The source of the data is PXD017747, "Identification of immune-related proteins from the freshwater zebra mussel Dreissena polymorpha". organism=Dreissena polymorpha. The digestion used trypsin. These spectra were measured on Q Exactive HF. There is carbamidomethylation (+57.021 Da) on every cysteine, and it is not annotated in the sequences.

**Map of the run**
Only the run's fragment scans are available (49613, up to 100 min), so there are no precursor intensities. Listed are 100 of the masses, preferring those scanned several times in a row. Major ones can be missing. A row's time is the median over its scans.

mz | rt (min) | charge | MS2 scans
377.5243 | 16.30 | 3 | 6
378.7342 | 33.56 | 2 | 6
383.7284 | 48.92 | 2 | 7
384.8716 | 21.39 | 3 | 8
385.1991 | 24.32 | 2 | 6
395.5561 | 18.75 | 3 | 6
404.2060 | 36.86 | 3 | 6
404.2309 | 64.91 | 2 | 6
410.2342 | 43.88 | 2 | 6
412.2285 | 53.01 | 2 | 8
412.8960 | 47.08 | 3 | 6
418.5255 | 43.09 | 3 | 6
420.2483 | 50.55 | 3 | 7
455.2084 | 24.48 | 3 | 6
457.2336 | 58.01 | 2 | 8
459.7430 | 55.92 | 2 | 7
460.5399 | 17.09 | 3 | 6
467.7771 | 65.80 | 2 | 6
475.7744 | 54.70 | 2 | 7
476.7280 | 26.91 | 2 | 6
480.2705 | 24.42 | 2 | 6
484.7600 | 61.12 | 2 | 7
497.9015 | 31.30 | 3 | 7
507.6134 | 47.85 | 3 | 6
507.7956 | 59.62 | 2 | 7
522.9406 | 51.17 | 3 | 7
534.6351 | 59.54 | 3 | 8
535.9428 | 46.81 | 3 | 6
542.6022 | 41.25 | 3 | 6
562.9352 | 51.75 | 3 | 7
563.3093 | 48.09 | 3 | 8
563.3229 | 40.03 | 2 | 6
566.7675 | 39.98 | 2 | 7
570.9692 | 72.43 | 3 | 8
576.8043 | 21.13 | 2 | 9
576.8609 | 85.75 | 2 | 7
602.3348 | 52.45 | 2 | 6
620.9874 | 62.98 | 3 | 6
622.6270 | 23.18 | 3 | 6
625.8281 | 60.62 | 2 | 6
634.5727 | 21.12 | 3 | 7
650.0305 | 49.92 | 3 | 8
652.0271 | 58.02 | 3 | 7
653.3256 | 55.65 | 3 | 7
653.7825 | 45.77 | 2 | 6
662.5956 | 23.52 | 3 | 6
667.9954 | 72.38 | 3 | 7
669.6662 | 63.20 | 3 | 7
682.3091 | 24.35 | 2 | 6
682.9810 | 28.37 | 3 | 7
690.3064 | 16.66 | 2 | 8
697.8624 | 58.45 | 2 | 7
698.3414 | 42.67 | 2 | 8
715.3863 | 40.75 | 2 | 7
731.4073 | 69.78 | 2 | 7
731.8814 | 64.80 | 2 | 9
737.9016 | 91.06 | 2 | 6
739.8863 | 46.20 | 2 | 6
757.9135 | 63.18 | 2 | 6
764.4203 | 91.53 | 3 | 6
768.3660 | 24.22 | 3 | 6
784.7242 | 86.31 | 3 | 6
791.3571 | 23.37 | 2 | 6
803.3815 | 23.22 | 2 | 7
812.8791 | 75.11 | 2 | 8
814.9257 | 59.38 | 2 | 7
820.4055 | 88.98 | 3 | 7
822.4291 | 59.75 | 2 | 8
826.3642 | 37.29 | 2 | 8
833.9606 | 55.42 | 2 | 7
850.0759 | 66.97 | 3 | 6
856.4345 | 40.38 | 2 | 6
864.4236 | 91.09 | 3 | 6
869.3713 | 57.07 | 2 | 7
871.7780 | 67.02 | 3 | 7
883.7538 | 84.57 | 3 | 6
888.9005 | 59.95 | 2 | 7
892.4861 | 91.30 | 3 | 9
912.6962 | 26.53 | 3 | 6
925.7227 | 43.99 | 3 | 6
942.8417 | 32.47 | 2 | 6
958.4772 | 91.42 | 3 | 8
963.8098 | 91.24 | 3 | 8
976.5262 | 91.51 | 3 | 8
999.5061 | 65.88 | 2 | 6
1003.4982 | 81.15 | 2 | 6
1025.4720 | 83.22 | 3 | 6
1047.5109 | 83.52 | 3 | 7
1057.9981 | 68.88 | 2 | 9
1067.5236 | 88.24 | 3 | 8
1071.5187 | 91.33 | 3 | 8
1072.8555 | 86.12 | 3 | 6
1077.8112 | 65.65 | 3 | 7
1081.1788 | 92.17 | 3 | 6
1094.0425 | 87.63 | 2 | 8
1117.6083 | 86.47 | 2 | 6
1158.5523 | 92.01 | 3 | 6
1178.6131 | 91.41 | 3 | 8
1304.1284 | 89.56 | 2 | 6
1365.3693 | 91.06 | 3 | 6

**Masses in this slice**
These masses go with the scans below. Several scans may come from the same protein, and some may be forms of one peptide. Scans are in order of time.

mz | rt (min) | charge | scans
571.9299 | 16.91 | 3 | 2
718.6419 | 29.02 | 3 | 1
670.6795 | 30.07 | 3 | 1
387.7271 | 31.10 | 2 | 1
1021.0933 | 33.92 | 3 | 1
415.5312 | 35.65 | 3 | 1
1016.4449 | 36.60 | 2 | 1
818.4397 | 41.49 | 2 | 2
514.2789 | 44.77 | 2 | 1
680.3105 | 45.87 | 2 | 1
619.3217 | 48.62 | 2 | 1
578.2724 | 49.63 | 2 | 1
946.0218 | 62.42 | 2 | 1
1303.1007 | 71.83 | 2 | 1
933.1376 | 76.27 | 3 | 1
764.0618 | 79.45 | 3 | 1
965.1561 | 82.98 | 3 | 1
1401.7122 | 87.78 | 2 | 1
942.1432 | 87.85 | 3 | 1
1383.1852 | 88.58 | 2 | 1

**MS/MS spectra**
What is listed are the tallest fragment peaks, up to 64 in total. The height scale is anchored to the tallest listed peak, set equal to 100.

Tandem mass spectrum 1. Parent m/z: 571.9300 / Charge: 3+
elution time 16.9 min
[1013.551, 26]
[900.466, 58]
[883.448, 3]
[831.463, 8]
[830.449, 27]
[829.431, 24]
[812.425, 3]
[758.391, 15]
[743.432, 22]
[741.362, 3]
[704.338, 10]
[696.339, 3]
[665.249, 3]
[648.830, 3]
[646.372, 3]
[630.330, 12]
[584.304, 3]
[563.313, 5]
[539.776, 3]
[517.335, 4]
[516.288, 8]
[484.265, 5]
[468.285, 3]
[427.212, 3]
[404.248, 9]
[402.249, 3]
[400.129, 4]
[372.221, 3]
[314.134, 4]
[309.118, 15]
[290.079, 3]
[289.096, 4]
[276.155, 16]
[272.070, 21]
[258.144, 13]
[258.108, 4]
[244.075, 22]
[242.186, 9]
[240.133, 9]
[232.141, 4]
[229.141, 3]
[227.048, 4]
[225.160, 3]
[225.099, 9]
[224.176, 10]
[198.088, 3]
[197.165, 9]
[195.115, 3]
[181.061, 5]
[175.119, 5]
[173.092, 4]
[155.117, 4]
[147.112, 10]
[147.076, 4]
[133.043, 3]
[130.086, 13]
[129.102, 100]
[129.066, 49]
Possible peptides:
1. ECQEAEHSPELKEK - 0.99
Ion assignments: 129.102 [y1-H2O] | 130.086 [y1-NH3] | 133.043 [imm. C(cam)] | 147.112 [y1] | 258.144 [y2-H2O] | 272.070 [b2-H2O] | 276.155 [y2] | 290.079 [b2] | 314.134 [SPE internal] | 372.221 [y6++] | 400.129 [b3-H2O] | 404.248 [y3] | 468.285 [PELK internal] | 484.265 [y8++] | 517.335 [y4] | 539.776 [y9-H2O++] | 584.304 [y10++] | 646.372 [y5] | 648.830 [y11++] | 704.338 [y12-NH3++] | 743.432 [y6] | 830.449 [y7]
Likely co-fragmented peptide: KLAAQNNGIGR (2+), giving 175.119 [y1] | 232.141 [y2] | 242.186 [b2] | 402.249 [y4] | 516.288 [y5] | 630.330 [y6] | 758.391 [y7] | 829.431 [y8] | 900.466 [y9] | 1013.551 [y10]

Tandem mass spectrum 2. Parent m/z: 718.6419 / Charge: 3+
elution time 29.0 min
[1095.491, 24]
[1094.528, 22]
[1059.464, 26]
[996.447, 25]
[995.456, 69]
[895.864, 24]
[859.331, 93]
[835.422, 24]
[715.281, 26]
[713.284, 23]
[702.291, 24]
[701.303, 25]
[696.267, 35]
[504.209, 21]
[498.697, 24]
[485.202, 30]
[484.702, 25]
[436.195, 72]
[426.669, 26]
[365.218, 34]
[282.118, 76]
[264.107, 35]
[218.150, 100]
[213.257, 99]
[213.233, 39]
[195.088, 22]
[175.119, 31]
Possible peptides:
1. SGHNDANYHVCTSM(ox)QAFAK - 0.90
Ion assignments: 195.088 [GH internal] | 218.150 [y2] | 264.107 [b3-H2O] | 282.118 [b3] | 365.218 [y3] | 498.697 [b9++] | 696.267 [b7] | 713.284 [b13-H2O++] | 859.331 [b8] | 995.456 [y9-CH4SO] | 1059.464 [y9] | 1094.528 [y10-CH4SO]

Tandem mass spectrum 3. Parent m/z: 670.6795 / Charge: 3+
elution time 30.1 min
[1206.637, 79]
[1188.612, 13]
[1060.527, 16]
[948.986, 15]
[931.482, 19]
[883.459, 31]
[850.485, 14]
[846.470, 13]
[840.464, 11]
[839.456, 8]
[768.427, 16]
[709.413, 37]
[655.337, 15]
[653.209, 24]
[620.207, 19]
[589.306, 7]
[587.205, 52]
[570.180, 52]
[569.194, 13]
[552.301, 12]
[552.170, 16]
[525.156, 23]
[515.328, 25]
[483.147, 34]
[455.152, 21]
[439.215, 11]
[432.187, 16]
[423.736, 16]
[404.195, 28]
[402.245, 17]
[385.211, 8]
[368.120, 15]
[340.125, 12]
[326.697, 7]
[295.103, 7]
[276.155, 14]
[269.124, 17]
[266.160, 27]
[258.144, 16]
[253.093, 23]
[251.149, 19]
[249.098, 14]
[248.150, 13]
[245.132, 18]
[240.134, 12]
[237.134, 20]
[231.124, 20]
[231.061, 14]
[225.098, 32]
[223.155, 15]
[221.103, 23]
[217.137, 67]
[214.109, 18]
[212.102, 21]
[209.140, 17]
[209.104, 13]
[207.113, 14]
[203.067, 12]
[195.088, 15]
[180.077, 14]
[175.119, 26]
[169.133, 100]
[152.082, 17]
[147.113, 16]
Possible peptides:
1. IMGPNYKPGKKEDLYEK - 0.90
Ion assignments: 147.113 [y1] | 217.137 [a2] | 245.132 [b2] | 258.144 [y2-H2O] | 269.124 [GPN internal] | 276.155 [y2] | 432.187 [GPNY internal] | 439.215 [y3] | 552.301 [y4] | 589.306 [y15+++] | 655.337 [PGKKED internal] | 883.459 [y15++] | 948.986 [y16++] | 1206.637 [y10]

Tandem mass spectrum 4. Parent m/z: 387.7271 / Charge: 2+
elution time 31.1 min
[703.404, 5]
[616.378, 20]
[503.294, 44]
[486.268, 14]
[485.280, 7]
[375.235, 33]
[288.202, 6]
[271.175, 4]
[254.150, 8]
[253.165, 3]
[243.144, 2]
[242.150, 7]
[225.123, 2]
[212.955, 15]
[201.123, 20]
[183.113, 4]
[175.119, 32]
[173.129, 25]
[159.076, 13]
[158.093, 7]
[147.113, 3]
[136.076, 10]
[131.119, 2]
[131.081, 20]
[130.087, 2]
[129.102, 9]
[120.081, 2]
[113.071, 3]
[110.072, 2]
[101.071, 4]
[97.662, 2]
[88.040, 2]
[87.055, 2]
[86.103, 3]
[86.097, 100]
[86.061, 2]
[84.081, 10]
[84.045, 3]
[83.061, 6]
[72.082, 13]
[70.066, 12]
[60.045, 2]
Possible peptides:
1. ASLQSLR - 0.99
Ion assignments: 60.045 [imm. S] | 84.045 [imm. Q-NH3] | 86.097 [imm. L/I] | 101.071 [imm. Q] | 131.081 [a2] | 158.093 [y1-NH3] | 159.076 [b2] | 173.129 [SL-CO internal] | 175.119 [y1] | 183.113 [SL-H2O internal] | 201.123 [SL internal] | 242.150 [LQ internal] | 243.144 [y4-H2O++] | 254.150 [b3-H2O] | 271.175 [y2-NH3] | 288.202 [y2] | 375.235 [y3] | 485.280 [y4-H2O] | 486.268 [y4-NH3] | 503.294 [y4] | 616.378 [y5] | 703.404 [y6]

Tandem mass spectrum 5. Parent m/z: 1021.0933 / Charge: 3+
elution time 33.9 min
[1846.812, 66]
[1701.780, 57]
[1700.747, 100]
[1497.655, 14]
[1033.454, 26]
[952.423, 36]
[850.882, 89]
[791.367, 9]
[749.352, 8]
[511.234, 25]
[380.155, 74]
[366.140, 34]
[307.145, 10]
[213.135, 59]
Possible peptides: no confident match

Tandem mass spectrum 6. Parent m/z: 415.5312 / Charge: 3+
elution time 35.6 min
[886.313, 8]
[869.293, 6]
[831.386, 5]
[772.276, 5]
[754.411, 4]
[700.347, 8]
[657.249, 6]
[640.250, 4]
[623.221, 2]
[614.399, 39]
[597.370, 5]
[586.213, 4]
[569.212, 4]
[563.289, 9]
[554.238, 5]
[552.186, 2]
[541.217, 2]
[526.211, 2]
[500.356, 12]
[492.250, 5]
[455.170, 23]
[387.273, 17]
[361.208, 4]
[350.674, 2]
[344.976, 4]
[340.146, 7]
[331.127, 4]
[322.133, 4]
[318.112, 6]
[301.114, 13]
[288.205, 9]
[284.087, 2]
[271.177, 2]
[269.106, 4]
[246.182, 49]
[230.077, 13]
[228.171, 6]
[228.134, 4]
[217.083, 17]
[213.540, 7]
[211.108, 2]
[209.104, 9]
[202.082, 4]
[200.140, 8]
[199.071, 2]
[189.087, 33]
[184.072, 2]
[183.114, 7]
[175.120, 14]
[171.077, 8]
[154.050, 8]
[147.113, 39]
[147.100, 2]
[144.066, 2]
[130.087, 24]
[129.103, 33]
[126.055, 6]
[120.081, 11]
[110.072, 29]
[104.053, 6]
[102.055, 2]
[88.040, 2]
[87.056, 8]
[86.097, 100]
Possible peptides:
1. INDAMHAMDVK - 0.99
Ion assignments: 86.097 [imm. L/I] | 87.056 [imm. N] | 88.040 [imm. D] | 104.053 [imm. M] | 110.072 [imm. H] | 129.103 [y1-H2O] | 130.087 [y1-NH3] | 147.113 [y1] | 200.140 [a2] | 202.082 [ND-CO internal] | 209.104 [HA internal] | 211.108 [b2-NH3] | 228.134 [b2] | 228.171 [y2-H2O] | 230.077 [ND internal] | 246.182 [y2] | 269.106 [MH internal] | 301.114 [NDA internal] | 318.112 [DAM internal] | 340.146 [AMH internal] | 350.674 [y6++] | 361.208 [y3] | 455.170 [DAMH internal] | 492.250 [y4] | 563.289 [y5] | 700.347 [y6] | 831.386 [y7]

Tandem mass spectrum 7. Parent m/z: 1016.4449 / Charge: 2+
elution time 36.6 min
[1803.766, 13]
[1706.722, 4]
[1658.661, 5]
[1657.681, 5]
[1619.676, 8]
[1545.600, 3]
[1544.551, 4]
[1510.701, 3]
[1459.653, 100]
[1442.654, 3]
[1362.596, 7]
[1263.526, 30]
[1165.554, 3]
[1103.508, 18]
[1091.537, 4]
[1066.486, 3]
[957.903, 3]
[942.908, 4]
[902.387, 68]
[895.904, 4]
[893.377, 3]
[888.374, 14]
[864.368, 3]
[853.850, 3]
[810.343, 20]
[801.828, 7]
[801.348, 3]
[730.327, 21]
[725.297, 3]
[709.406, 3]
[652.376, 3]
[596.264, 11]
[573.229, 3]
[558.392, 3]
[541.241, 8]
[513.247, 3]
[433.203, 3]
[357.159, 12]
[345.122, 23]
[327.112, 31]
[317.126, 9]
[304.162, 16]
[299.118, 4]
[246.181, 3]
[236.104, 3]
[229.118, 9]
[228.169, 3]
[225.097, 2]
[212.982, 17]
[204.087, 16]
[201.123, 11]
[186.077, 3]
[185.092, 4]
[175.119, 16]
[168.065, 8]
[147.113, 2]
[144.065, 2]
Possible peptides:
1. VEPSCPVCSKYEYEER - 0.99
Ion assignments: 175.119 [y1] | 185.092 [PS internal] | 201.123 [a2] | 229.118 [b2] | 304.162 [y2] | 327.112 [PSC-H2O internal] | 345.122 [PSC internal] | 357.159 [CPV internal] | 433.203 [y3] | 541.241 [PSCPV internal] | 573.229 [b5] | 596.264 [y4] | 730.327 [y11++] | 801.348 [y12-H2O++] | 801.828 [y12-NH3++] | 810.343 [y12++] | 853.850 [y13++] | 888.374 [y6] | 893.377 [y14-H2O++] | 902.387 [y14++] | 957.903 [y15-H2O++] | 1103.508 [y8] | 1263.526 [y9] | 1362.596 [y10] | 1459.653 [y11] | 1619.676 [y12] | 1706.722 [y13] | 1803.766 [y14]

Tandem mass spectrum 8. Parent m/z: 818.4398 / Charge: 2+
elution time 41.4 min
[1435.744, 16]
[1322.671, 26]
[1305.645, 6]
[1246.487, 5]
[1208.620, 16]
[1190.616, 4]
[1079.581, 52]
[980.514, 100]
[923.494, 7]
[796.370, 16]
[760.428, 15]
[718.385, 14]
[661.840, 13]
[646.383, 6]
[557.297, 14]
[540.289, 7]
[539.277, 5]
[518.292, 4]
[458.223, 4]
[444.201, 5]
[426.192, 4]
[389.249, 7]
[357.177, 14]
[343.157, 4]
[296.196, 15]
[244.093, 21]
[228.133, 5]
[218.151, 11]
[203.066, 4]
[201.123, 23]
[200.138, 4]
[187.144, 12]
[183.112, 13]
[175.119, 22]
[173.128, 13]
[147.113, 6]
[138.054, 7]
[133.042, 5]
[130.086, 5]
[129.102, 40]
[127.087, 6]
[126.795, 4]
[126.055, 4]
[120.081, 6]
Possible peptides:
1. VTINEVGYNKETIR - 0.99
Ion assignments: 173.128 [a2] | 175.119 [y1] | 183.112 [b2-H2O] | 200.138 [IN-CO internal] | 201.123 [b2] | 228.133 [IN internal] | 244.093 [NE internal] | 296.196 [b3-H2O] | 357.177 [INE internal] | 389.249 [y3] | 458.223 [TINE internal] | 518.292 [y4] | 539.277 [b5-H2O] | 540.289 [y9++] | 557.297 [b5] | 646.383 [y5] | 661.840 [y11++] | 718.385 [y12++] | 760.428 [y6] | 923.494 [y7] | 980.514 [y8] | 1079.581 [y9] | 1190.616 [y10-H2O] | 1208.620 [y10] | 1305.645 [y11-NH3] | 1322.671 [y11] | 1435.744 [y12]

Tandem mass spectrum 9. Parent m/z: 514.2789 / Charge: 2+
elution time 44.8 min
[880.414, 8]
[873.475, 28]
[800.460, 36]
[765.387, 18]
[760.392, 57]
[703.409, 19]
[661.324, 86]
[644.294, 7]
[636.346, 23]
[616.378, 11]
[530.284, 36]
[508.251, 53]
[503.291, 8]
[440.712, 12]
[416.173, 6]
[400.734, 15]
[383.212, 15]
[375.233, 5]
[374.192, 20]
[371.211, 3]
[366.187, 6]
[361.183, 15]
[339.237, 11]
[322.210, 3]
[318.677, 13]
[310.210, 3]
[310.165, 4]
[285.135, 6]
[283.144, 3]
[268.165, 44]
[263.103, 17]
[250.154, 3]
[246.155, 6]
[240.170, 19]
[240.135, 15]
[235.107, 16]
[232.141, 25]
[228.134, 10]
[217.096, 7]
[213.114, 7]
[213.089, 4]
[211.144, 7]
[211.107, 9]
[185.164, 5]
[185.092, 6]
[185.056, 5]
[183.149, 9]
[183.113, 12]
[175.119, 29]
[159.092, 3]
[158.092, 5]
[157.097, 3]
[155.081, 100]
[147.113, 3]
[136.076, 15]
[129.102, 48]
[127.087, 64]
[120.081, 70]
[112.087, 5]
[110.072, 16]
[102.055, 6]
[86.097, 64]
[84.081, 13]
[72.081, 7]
Possible peptides:
1. GPLVMFHAR - 0.99
Ion assignments: 72.081 [imm. V] | 86.097 [imm. L/I] | 110.072 [imm. H] | 112.087 [imm. R-NH3] | 120.081 [imm. F] | 127.087 [a2] | 155.081 [b2] | 158.092 [y1-NH3] | 175.119 [y1] | 183.149 [PL-CO internal] | 211.144 [PL internal] | 240.170 [a3] | 246.155 [y2] | 250.154 [b3-H2O] | 268.165 [b3] | 285.135 [FH internal] | 310.210 [PLV internal] | 366.187 [y3-NH3] | 383.212 [y3] | 416.173 [MFH internal] | 530.284 [y4] | 644.294 [y5-NH3] | 661.324 [y5] | 760.392 [y6] | 873.475 [y7]

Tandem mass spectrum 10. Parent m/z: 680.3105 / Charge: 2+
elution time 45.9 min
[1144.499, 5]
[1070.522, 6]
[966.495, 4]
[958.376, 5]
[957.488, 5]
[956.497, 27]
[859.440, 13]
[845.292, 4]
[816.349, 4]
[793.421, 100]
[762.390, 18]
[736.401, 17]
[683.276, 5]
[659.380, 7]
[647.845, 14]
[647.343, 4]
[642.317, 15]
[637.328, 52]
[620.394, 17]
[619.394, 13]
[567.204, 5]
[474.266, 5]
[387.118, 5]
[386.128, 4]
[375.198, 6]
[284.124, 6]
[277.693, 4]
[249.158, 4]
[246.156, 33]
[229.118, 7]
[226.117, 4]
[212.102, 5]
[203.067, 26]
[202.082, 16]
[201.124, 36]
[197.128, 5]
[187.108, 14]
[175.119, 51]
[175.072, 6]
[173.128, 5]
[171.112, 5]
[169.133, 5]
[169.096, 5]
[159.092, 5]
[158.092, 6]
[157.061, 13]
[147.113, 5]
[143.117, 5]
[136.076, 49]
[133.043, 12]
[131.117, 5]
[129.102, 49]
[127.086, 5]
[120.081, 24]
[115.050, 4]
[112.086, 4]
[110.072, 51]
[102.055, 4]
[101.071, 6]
Possible peptides:
1. SDSNYGVYVEAR - 0.99
Ion assignments: 102.055 [imm. E] | 112.086 [imm. R-NH3] | 136.076 [imm. Y] | 158.092 [y1-NH3] | 175.072 [a2] | 175.119 [y1] | 201.124 [VE-CO internal] | 202.082 [SN internal] | 203.067 [b2] | 229.118 [VE internal] | 246.156 [y2] | 375.198 [y3] | 386.128 [b4-H2O] | 387.118 [b4-NH3] | 474.266 [y4] | 567.204 [b5] | 637.328 [y5] | 736.401 [y6] | 793.421 [y7] | 1070.522 [y9]

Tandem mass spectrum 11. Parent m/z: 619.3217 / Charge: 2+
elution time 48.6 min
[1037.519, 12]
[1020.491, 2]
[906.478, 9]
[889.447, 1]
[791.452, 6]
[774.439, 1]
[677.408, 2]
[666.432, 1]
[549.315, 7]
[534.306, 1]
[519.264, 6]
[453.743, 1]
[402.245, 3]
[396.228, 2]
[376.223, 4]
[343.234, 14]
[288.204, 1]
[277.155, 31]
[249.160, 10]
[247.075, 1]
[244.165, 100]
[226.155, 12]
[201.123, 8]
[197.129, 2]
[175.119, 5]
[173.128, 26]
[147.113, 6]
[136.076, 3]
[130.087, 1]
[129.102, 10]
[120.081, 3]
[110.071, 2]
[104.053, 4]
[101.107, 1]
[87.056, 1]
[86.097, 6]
Possible peptides:
1. SIMDNKFNIR - 0.99
Ion assignments: 86.097 [imm. L/I] | 87.056 [imm. N] | 101.107 [imm. K] | 104.053 [imm. M] | 120.081 [imm. F] | 173.128 [a2] | 175.119 [y1] | 201.123 [b2] | 288.204 [y2] | 396.228 [y6++] | 402.245 [y3] | 453.743 [y7++] | 519.264 [y8++] | 549.315 [y4] | 677.408 [y5] | 791.452 [y6] | 889.447 [y7-NH3] | 906.478 [y7] | 1020.491 [y8-NH3] | 1037.519 [y8]

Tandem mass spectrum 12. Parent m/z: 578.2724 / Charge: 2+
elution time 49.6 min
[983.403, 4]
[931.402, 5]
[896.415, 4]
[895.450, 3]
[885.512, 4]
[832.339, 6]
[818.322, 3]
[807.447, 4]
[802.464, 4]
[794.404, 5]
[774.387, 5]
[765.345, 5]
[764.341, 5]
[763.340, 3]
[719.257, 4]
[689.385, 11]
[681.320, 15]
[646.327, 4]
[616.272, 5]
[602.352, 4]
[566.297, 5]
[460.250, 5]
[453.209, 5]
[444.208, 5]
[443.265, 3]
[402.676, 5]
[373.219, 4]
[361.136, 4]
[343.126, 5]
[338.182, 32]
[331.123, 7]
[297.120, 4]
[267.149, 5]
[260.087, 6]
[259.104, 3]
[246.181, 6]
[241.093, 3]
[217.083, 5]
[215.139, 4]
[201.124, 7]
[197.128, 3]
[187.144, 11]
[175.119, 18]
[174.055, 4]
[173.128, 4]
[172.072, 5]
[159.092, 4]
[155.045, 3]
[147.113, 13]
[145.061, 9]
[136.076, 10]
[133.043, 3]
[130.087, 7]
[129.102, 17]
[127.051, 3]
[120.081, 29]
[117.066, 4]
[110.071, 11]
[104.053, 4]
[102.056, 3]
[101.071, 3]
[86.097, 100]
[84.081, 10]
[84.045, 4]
Possible peptides:
1. SGDTIDIDYR as its M+1 isotope - 0.99
Ion assignments: 86.097 [imm. L/I] | 117.066 [a2] | 127.051 [b2-H2O] | 136.076 [imm. Y] | 145.061 [b2] | 175.119 [y1] | 187.144 [TI-CO internal] | 197.128 [TI-H2O internal] | 215.139 [TI internal] | 217.083 [DT internal] | 260.087 [b3] | 338.182 [y2] | 343.126 [b4-H2O] | 361.136 [b4] | 453.209 [y3] | 566.297 [y4] | 681.320 [y5] | 794.404 [y6] | 895.450 [y7]

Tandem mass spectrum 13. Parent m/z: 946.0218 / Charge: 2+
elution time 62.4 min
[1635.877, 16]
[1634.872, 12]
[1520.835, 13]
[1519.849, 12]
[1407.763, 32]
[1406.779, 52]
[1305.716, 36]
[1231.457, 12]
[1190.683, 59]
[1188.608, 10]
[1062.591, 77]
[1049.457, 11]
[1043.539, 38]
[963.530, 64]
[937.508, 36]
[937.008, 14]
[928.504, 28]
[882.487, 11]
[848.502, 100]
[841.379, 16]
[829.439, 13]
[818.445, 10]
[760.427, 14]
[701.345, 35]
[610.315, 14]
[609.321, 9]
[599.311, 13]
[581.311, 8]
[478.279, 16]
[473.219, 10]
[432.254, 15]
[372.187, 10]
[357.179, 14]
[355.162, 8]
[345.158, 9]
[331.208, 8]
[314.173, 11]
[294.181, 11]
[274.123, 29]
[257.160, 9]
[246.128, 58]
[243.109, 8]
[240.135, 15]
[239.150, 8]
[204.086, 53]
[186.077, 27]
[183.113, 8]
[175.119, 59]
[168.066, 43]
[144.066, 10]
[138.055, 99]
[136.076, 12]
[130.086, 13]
Possible peptides:
1. KQDLTDKVDGFLVTGVR - 0.99
Ion assignments: 175.119 [y1] | 239.150 [b2-H2O] | 240.135 [b2-NH3] | 257.160 [b2] | 331.208 [y3] | 355.162 [b3-NH3] | 357.179 [QDL internal] | 372.187 [b3] | 432.254 [y4] | 701.345 [b6] | 760.427 [y14++] | 829.439 [b7] | 848.502 [y8] | 928.504 [b8] | 937.008 [parent-H2O++] | 937.508 [parent-NH3++] | 963.530 [y9] | 1043.539 [b9] | 1062.591 [y10] | 1190.683 [y11] | 1305.716 [y12] | 1406.779 [y13] | 1519.849 [y14] | 1634.872 [y15] | 1635.877 [y15 M+1]

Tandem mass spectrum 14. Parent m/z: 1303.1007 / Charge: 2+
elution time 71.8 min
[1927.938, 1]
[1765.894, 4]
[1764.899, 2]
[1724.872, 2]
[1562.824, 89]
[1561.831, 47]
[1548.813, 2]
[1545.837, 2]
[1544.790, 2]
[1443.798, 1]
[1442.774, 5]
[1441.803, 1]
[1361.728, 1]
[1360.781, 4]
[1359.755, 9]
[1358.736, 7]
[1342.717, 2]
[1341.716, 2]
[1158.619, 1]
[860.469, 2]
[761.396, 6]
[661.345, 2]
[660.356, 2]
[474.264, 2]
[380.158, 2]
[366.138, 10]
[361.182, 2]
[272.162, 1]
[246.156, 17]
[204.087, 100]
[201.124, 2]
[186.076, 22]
Possible peptides: no reliable match

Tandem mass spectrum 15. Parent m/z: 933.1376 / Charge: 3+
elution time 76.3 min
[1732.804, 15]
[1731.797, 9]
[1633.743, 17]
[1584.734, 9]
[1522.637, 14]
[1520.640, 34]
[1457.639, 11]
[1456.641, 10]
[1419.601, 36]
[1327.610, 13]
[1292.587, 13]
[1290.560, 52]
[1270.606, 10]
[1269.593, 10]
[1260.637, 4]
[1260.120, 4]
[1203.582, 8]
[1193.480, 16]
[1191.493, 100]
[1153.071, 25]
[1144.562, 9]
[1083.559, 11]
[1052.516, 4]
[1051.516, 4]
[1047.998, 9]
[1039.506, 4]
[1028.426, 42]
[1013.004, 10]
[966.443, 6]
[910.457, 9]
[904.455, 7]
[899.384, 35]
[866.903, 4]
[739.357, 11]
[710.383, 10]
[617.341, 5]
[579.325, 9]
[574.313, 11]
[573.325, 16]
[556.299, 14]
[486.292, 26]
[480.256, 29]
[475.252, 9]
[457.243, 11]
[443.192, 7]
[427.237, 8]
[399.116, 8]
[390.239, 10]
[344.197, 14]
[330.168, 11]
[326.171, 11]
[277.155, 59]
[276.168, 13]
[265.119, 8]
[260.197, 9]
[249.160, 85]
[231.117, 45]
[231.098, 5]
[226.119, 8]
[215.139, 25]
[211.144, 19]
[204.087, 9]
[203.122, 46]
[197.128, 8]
Possible peptides:
1. YILTPIYTVFKECQEAEHSPELK as its M+2 isotope - 0.99
Ion assignments: 249.160 [a2] | 260.197 [y2] | 277.155 [b2] | 390.239 [b3] | 475.252 [TPIY internal] | 486.292 [y4] | 556.299 [y5-NH3] | 573.325 [y5] | 710.383 [y6] | 910.457 [y8] | 1039.506 [y9] | 1047.998 [y17++] | 1144.562 [y19-NH3++] | 1153.071 [y19++] | 1203.582 [y20++] | 1260.120 [y21++] | 1327.610 [y11] | 1456.641 [y12] | 1457.639 [y12 M+1] | 1584.734 [y13] | 1731.797 [y14] | 1732.804 [y14 M+1]

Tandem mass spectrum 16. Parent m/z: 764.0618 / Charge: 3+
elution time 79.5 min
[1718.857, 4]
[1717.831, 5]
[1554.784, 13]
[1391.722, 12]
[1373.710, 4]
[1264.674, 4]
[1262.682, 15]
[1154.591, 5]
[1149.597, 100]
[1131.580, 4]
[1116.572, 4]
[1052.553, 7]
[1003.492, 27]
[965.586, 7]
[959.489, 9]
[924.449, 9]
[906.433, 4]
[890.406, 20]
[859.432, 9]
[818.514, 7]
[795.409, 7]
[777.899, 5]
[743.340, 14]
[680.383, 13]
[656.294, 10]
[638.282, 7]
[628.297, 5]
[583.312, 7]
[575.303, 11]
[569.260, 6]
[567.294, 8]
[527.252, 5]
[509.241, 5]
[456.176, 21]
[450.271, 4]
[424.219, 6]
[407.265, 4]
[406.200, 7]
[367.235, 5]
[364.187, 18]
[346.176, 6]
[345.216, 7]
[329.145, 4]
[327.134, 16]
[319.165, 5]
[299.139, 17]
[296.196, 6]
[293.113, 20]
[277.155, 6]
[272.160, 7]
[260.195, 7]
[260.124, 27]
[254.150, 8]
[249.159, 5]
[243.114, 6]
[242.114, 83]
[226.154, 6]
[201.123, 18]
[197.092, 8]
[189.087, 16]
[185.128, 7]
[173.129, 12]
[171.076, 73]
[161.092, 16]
Possible peptides:
1. STAISLYYEIPKEDLCFIK - 0.99
Ion assignments: 161.092 [a2] | 171.076 [b2-H2O] | 173.129 [IS-CO internal] | 185.128 [AI internal] | 189.087 [b2] | 201.123 [IS internal] | 226.154 [PK internal] | 242.114 [b3-H2O] | 249.159 [LY-CO internal] | 254.150 [AIS-H2O internal] | 260.124 [b3] | 260.195 [y2] | 272.160 [AIS internal] | 277.155 [LY internal] | 293.113 [YE internal] | 299.139 [YY-CO internal] | 327.134 [YY internal] | 346.176 [SLY-H2O internal] | 364.187 [SLY internal] | 406.200 [YEI internal] | 407.265 [y3] | 456.176 [YYE internal] | 527.252 [SLYY internal] | 567.294 [y4] | 569.260 [LYYE internal] | 575.303 [y9++] | 583.312 [PKEDL internal] | 680.383 [y5] | 743.340 [PKEDLC internal] | 777.899 [y12++] | 795.409 [y6] | 859.432 [y13++] | 906.433 [y7-H2O] | 924.449 [y7] | 959.489 [y15++] | 1052.553 [y8] | 1131.580 [y9-H2O] | 1149.597 [y9] | 1262.682 [y10] | 1373.710 [y11-H2O] | 1391.722 [y11] | 1554.784 [y12] | 1717.831 [y13]

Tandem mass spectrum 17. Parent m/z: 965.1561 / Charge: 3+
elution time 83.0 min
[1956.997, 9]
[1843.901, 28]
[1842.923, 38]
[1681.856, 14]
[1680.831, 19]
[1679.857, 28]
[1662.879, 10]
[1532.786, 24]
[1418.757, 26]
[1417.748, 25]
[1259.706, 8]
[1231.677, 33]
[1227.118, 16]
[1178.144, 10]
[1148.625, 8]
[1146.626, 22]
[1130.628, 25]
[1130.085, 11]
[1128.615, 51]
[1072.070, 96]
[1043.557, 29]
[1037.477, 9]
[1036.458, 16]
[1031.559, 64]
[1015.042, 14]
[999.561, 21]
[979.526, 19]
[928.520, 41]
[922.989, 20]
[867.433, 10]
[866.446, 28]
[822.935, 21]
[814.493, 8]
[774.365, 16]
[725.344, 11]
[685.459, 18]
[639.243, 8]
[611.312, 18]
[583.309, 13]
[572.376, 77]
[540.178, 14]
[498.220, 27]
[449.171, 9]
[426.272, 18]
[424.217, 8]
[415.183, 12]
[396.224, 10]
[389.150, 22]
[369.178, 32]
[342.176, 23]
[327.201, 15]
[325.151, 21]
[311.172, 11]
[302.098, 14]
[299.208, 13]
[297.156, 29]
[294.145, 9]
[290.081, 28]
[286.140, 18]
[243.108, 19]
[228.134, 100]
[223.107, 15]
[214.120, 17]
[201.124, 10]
Possible peptides:
1. GAVVNPVGDEIYFDWTVGCELPSLKK - 0.99
Ion assignments: 228.134 [b3] | 299.208 [a4] | 302.098 [GDE internal] | 311.172 [VNP internal] | 327.201 [b4] | 369.178 [PVGD internal] | 415.183 [GDEI internal] | 424.217 [b5-NH3] | 426.272 [PSLK internal] | 498.220 [PVGDE internal] | 572.376 [y5] | 685.459 [y6] | 814.493 [y7] | 1031.559 [y9] | 1130.628 [y10] | 1227.118 [y21++] | 1231.677 [y11] | 1417.748 [y12] | 1418.757 [y12 M+1] | 1532.786 [y13] | 1679.857 [y14] | 1842.923 [y15]
Likely co-fragmented peptide: VADIADM(ox)LQEEGPFTLFAPTNEALKR (3+), giving 286.140 [b3] | 928.520 [y8] | 999.561 [y9] | 1146.626 [y10]

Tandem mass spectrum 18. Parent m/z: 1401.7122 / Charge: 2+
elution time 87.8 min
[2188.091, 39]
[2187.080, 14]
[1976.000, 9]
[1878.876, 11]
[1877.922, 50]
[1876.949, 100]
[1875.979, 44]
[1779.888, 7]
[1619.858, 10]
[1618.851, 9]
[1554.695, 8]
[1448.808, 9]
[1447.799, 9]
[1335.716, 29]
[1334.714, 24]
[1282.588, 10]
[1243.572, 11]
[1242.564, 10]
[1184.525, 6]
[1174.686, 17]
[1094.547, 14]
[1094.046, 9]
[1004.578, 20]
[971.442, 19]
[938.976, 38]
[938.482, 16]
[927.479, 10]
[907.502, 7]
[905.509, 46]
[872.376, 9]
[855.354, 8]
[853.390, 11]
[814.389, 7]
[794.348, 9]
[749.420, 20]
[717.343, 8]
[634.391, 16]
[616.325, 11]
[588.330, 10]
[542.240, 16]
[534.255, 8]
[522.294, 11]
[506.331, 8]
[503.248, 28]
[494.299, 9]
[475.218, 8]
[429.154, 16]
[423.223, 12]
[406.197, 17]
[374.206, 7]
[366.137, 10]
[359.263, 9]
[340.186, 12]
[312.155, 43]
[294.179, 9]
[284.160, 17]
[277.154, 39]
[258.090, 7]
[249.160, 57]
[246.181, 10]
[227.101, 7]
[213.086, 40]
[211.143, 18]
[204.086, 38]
Possible peptides:
1. YIEPIPDVPCGNICGLVGVDQFLVK - 0.99
Ion assignments: 246.181 [y2] | 249.160 [a2] | 277.154 [b2] | 312.155 [PDV internal] | 340.186 [IEP internal] | 359.263 [y3] | 406.197 [b3] | 423.223 [PIPD internal] | 429.154 [PCGN internal] | 503.248 [b4] | 506.331 [y4] | 522.294 [PIPDV internal] | 542.240 [PCGNI internal] | 616.325 [b5] | 634.391 [y5] | 749.420 [y6] | 905.509 [y8] | 927.479 [b8] | 938.482 [y17++] | 1004.578 [y9] | 1094.046 [y20++] | 1094.547 [y20++ M+1] | 1174.686 [y11] | 1334.714 [y12] | 1335.716 [y12 M+1] | 1447.799 [y13] | 1448.808 [y13 M+1] | 1618.851 [y15] | 1619.858 [y15 M+1] | 2187.080 [y20]

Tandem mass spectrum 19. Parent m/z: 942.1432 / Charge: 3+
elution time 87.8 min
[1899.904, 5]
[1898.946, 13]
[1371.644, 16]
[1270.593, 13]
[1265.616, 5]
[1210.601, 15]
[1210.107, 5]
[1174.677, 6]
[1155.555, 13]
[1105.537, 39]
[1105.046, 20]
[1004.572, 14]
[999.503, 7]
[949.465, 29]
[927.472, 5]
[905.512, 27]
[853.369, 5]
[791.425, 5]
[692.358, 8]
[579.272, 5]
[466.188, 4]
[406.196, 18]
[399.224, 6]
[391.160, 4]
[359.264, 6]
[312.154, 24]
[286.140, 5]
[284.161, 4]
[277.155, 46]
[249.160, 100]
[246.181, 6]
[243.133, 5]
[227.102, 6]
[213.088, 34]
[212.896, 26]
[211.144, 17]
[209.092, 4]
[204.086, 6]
Possible peptides:
1. YIEPIPDVPCGNICGLVGVDQFLVK with a sodium ion in place of a proton (+21.982 Da); the site is not settled - 0.40
2. something unlisted - 0.60
Ion assignments: 209.092 [EP-H2O internal] | 211.144 [PI internal] | 227.102 [EP internal] | 243.133 [IE internal] | 246.181 [y2] | 249.160 [a2] | 277.155 [b2] | 359.264 [y3] | 391.160 [DQF internal] | 406.196 [b3] | 905.512 [y8] | 949.465 [b8] | 1004.572 [y9] | 1105.046 [y20++] | 1174.677 [y11] | 1210.107 [y22++] | 1265.616 [y23-H2O++]

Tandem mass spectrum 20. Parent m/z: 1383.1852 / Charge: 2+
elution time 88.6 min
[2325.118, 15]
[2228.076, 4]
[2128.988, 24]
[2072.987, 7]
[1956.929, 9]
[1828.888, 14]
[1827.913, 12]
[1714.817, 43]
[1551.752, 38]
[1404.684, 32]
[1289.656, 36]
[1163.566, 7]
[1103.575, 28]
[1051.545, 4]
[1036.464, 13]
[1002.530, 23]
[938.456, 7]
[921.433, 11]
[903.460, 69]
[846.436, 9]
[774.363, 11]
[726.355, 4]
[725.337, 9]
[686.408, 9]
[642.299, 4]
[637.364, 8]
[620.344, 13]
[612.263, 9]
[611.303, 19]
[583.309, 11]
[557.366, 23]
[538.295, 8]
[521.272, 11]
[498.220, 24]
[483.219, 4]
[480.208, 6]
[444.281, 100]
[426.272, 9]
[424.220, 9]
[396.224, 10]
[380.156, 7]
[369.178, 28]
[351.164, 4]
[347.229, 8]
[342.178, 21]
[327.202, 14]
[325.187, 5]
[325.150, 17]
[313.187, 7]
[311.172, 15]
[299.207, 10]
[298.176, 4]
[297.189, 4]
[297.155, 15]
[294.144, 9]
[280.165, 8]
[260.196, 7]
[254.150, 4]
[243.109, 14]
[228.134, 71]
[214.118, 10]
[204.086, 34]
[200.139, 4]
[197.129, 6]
Relative to scan 17, this peptide measures about 128.09 Da lighter. The peaks in common include that scan's b3 and b4. Moved by the same mass: scan 17's y5 to 444.281 (y4 here), y6 to 557.366 (y5 here), y7 to 686.408 (y6 here), y9 to 903.460 (y8 here), y10 to 1002.530 (y9 here).
Possible peptides:
1. GAVVNPVGDEIYFDWTVGCELPSLK - 0.99
Ion assignments: 197.129 [PV internal] | 200.139 [a3] | 214.118 [VN internal] | 228.134 [b3] | 254.150 [PVG internal] | 260.196 [y2] | 280.165 [LPS-H2O internal] | 298.176 [LPS internal] | 299.207 [a4] | 311.172 [VNP internal] | 313.187 [VVN internal] | 327.202 [b4] | 347.229 [y3] | 369.178 [PVGD internal] | 424.220 [b5-NH3] | 426.272 [y4-H2O] | 444.281 [y4] | 498.220 [PVGDE internal] | 521.272 [b6-NH3] | 538.295 [b6] | 557.366 [y5] | 611.303 [PVGDEI internal] | 620.344 [b7-NH3] | 637.364 [b7] | 686.408 [y6] | 846.436 [y7] | 903.460 [y8] | 921.433 [b10-NH3] | 938.456 [b10] | 1002.530 [y9] | 1051.545 [b11] | 1103.575 [y10] | 1289.656 [y11] | 1404.684 [y12] | 1551.752 [y13] | 1714.817 [y14] | 1827.913 [y15] | 1956.929 [y16] | 2128.988 [y18] | 2228.076 [y19] | 2325.118 [y20]

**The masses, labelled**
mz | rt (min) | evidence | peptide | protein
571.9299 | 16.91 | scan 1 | ECQEAEHSPELKEK | Tr-type G domain-containing protein (A0A9D4K7C8)
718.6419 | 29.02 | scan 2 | SGHNDANYHVCTSM(ox)QAFAK | C1q domain-containing protein (A0A9D4BFD0)
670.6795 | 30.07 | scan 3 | IMGPNYKPGKKEDLYEK | Tr-type G domain-containing protein (A0A9D4K7C8)
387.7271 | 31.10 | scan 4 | ASLQSLR | C1q domain-containing protein (A0A9D4BFD0)
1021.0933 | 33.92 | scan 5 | no label | -
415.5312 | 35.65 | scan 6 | INDAMHAMDVK | C1q domain-containing protein (A0A9D4BFD0)
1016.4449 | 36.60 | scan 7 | VEPSCPVCSKYEYEER | C1q domain-containing protein (A0A9D4BFD0)
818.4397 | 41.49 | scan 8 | VTINEVGYNKETIR | Uncharacterized protein (A0A9D4JJM3)
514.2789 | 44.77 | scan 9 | GPLVMFHAR | C1q domain-containing protein (A0A9D4BFD0)
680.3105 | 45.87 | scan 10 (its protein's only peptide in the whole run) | SDSNYGVYVEAR | Glycoside hydrolase family 31 TIM barrel domain-containing protein (A0A9D4L4M4) (rests on one peptide)
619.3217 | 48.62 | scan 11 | SIMDNKFNIR | Tr-type G domain-containing protein (A0A9D4K7C8)
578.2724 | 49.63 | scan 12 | SGDTIDIDYR as its M+1 isotope | Chitin-binding type-2 domain-containing protein (A0A9D4MM16)
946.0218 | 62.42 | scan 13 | KQDLTDKVDGFLVTGVR | C1q domain-containing protein (A0A9D4BFD0)
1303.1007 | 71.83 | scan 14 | no label | -
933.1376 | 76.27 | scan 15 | YILTPIYTVFKECQEAEHSPELK as its M+2 isotope | Tr-type G domain-containing protein (A0A9D4K7C8)
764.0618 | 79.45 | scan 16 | STAISLYYEIPKEDLCFIK | Tr-type G domain-containing protein (A0A9D4K7C8)
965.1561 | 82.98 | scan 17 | GAVVNPVGDEIYFDWTVGCELPSLKK | Uncharacterized protein (A0A9D4JJM3)
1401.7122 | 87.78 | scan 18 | YIEPIPDVPCGNICGLVGVDQFLVK | Tr-type G domain-containing protein (A0A9D4K7C8)
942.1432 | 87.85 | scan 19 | YIEPIPDVPCGNICGLVGVDQFLVK, carrying a sodium ion in place of a proton (+21.982 Da) at an undetermined site (only a guess) | Tr-type G domain-containing protein (A0A9D4K7C8), if the peptide is right
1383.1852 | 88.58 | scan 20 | GAVVNPVGDEIYFDWTVGCELPSLK | Uncharacterized protein (A0A9D4JJM3)

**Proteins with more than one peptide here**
- Scans 1, 3, 11, 15, 16 and 18: 6 peptides of Tr-type G domain-containing protein (DPMN_107685, A0A9D4K7C8). These scans cover residues 11-20, 72-90, 281-305, 423-439 and 451-475 of its 689 residues. Scan 19 may belong here too.
- Scans 2, 4, 6, 7, 9 and 13: 6 peptides of C1q domain-containing protein (DPMN_192709, A0A9D4BFD0). These scans cover residues 20-35, 75-85, 95-101, 108-124, 153-161 and 231-249 of its 285 residues.
- Scans 8, 17 and 20: 3 peptides of Uncharacterized protein (DPMN_141142, A0A9D4JJM3). These scans cover residues 23-36 and 50-75 of its 135 residues.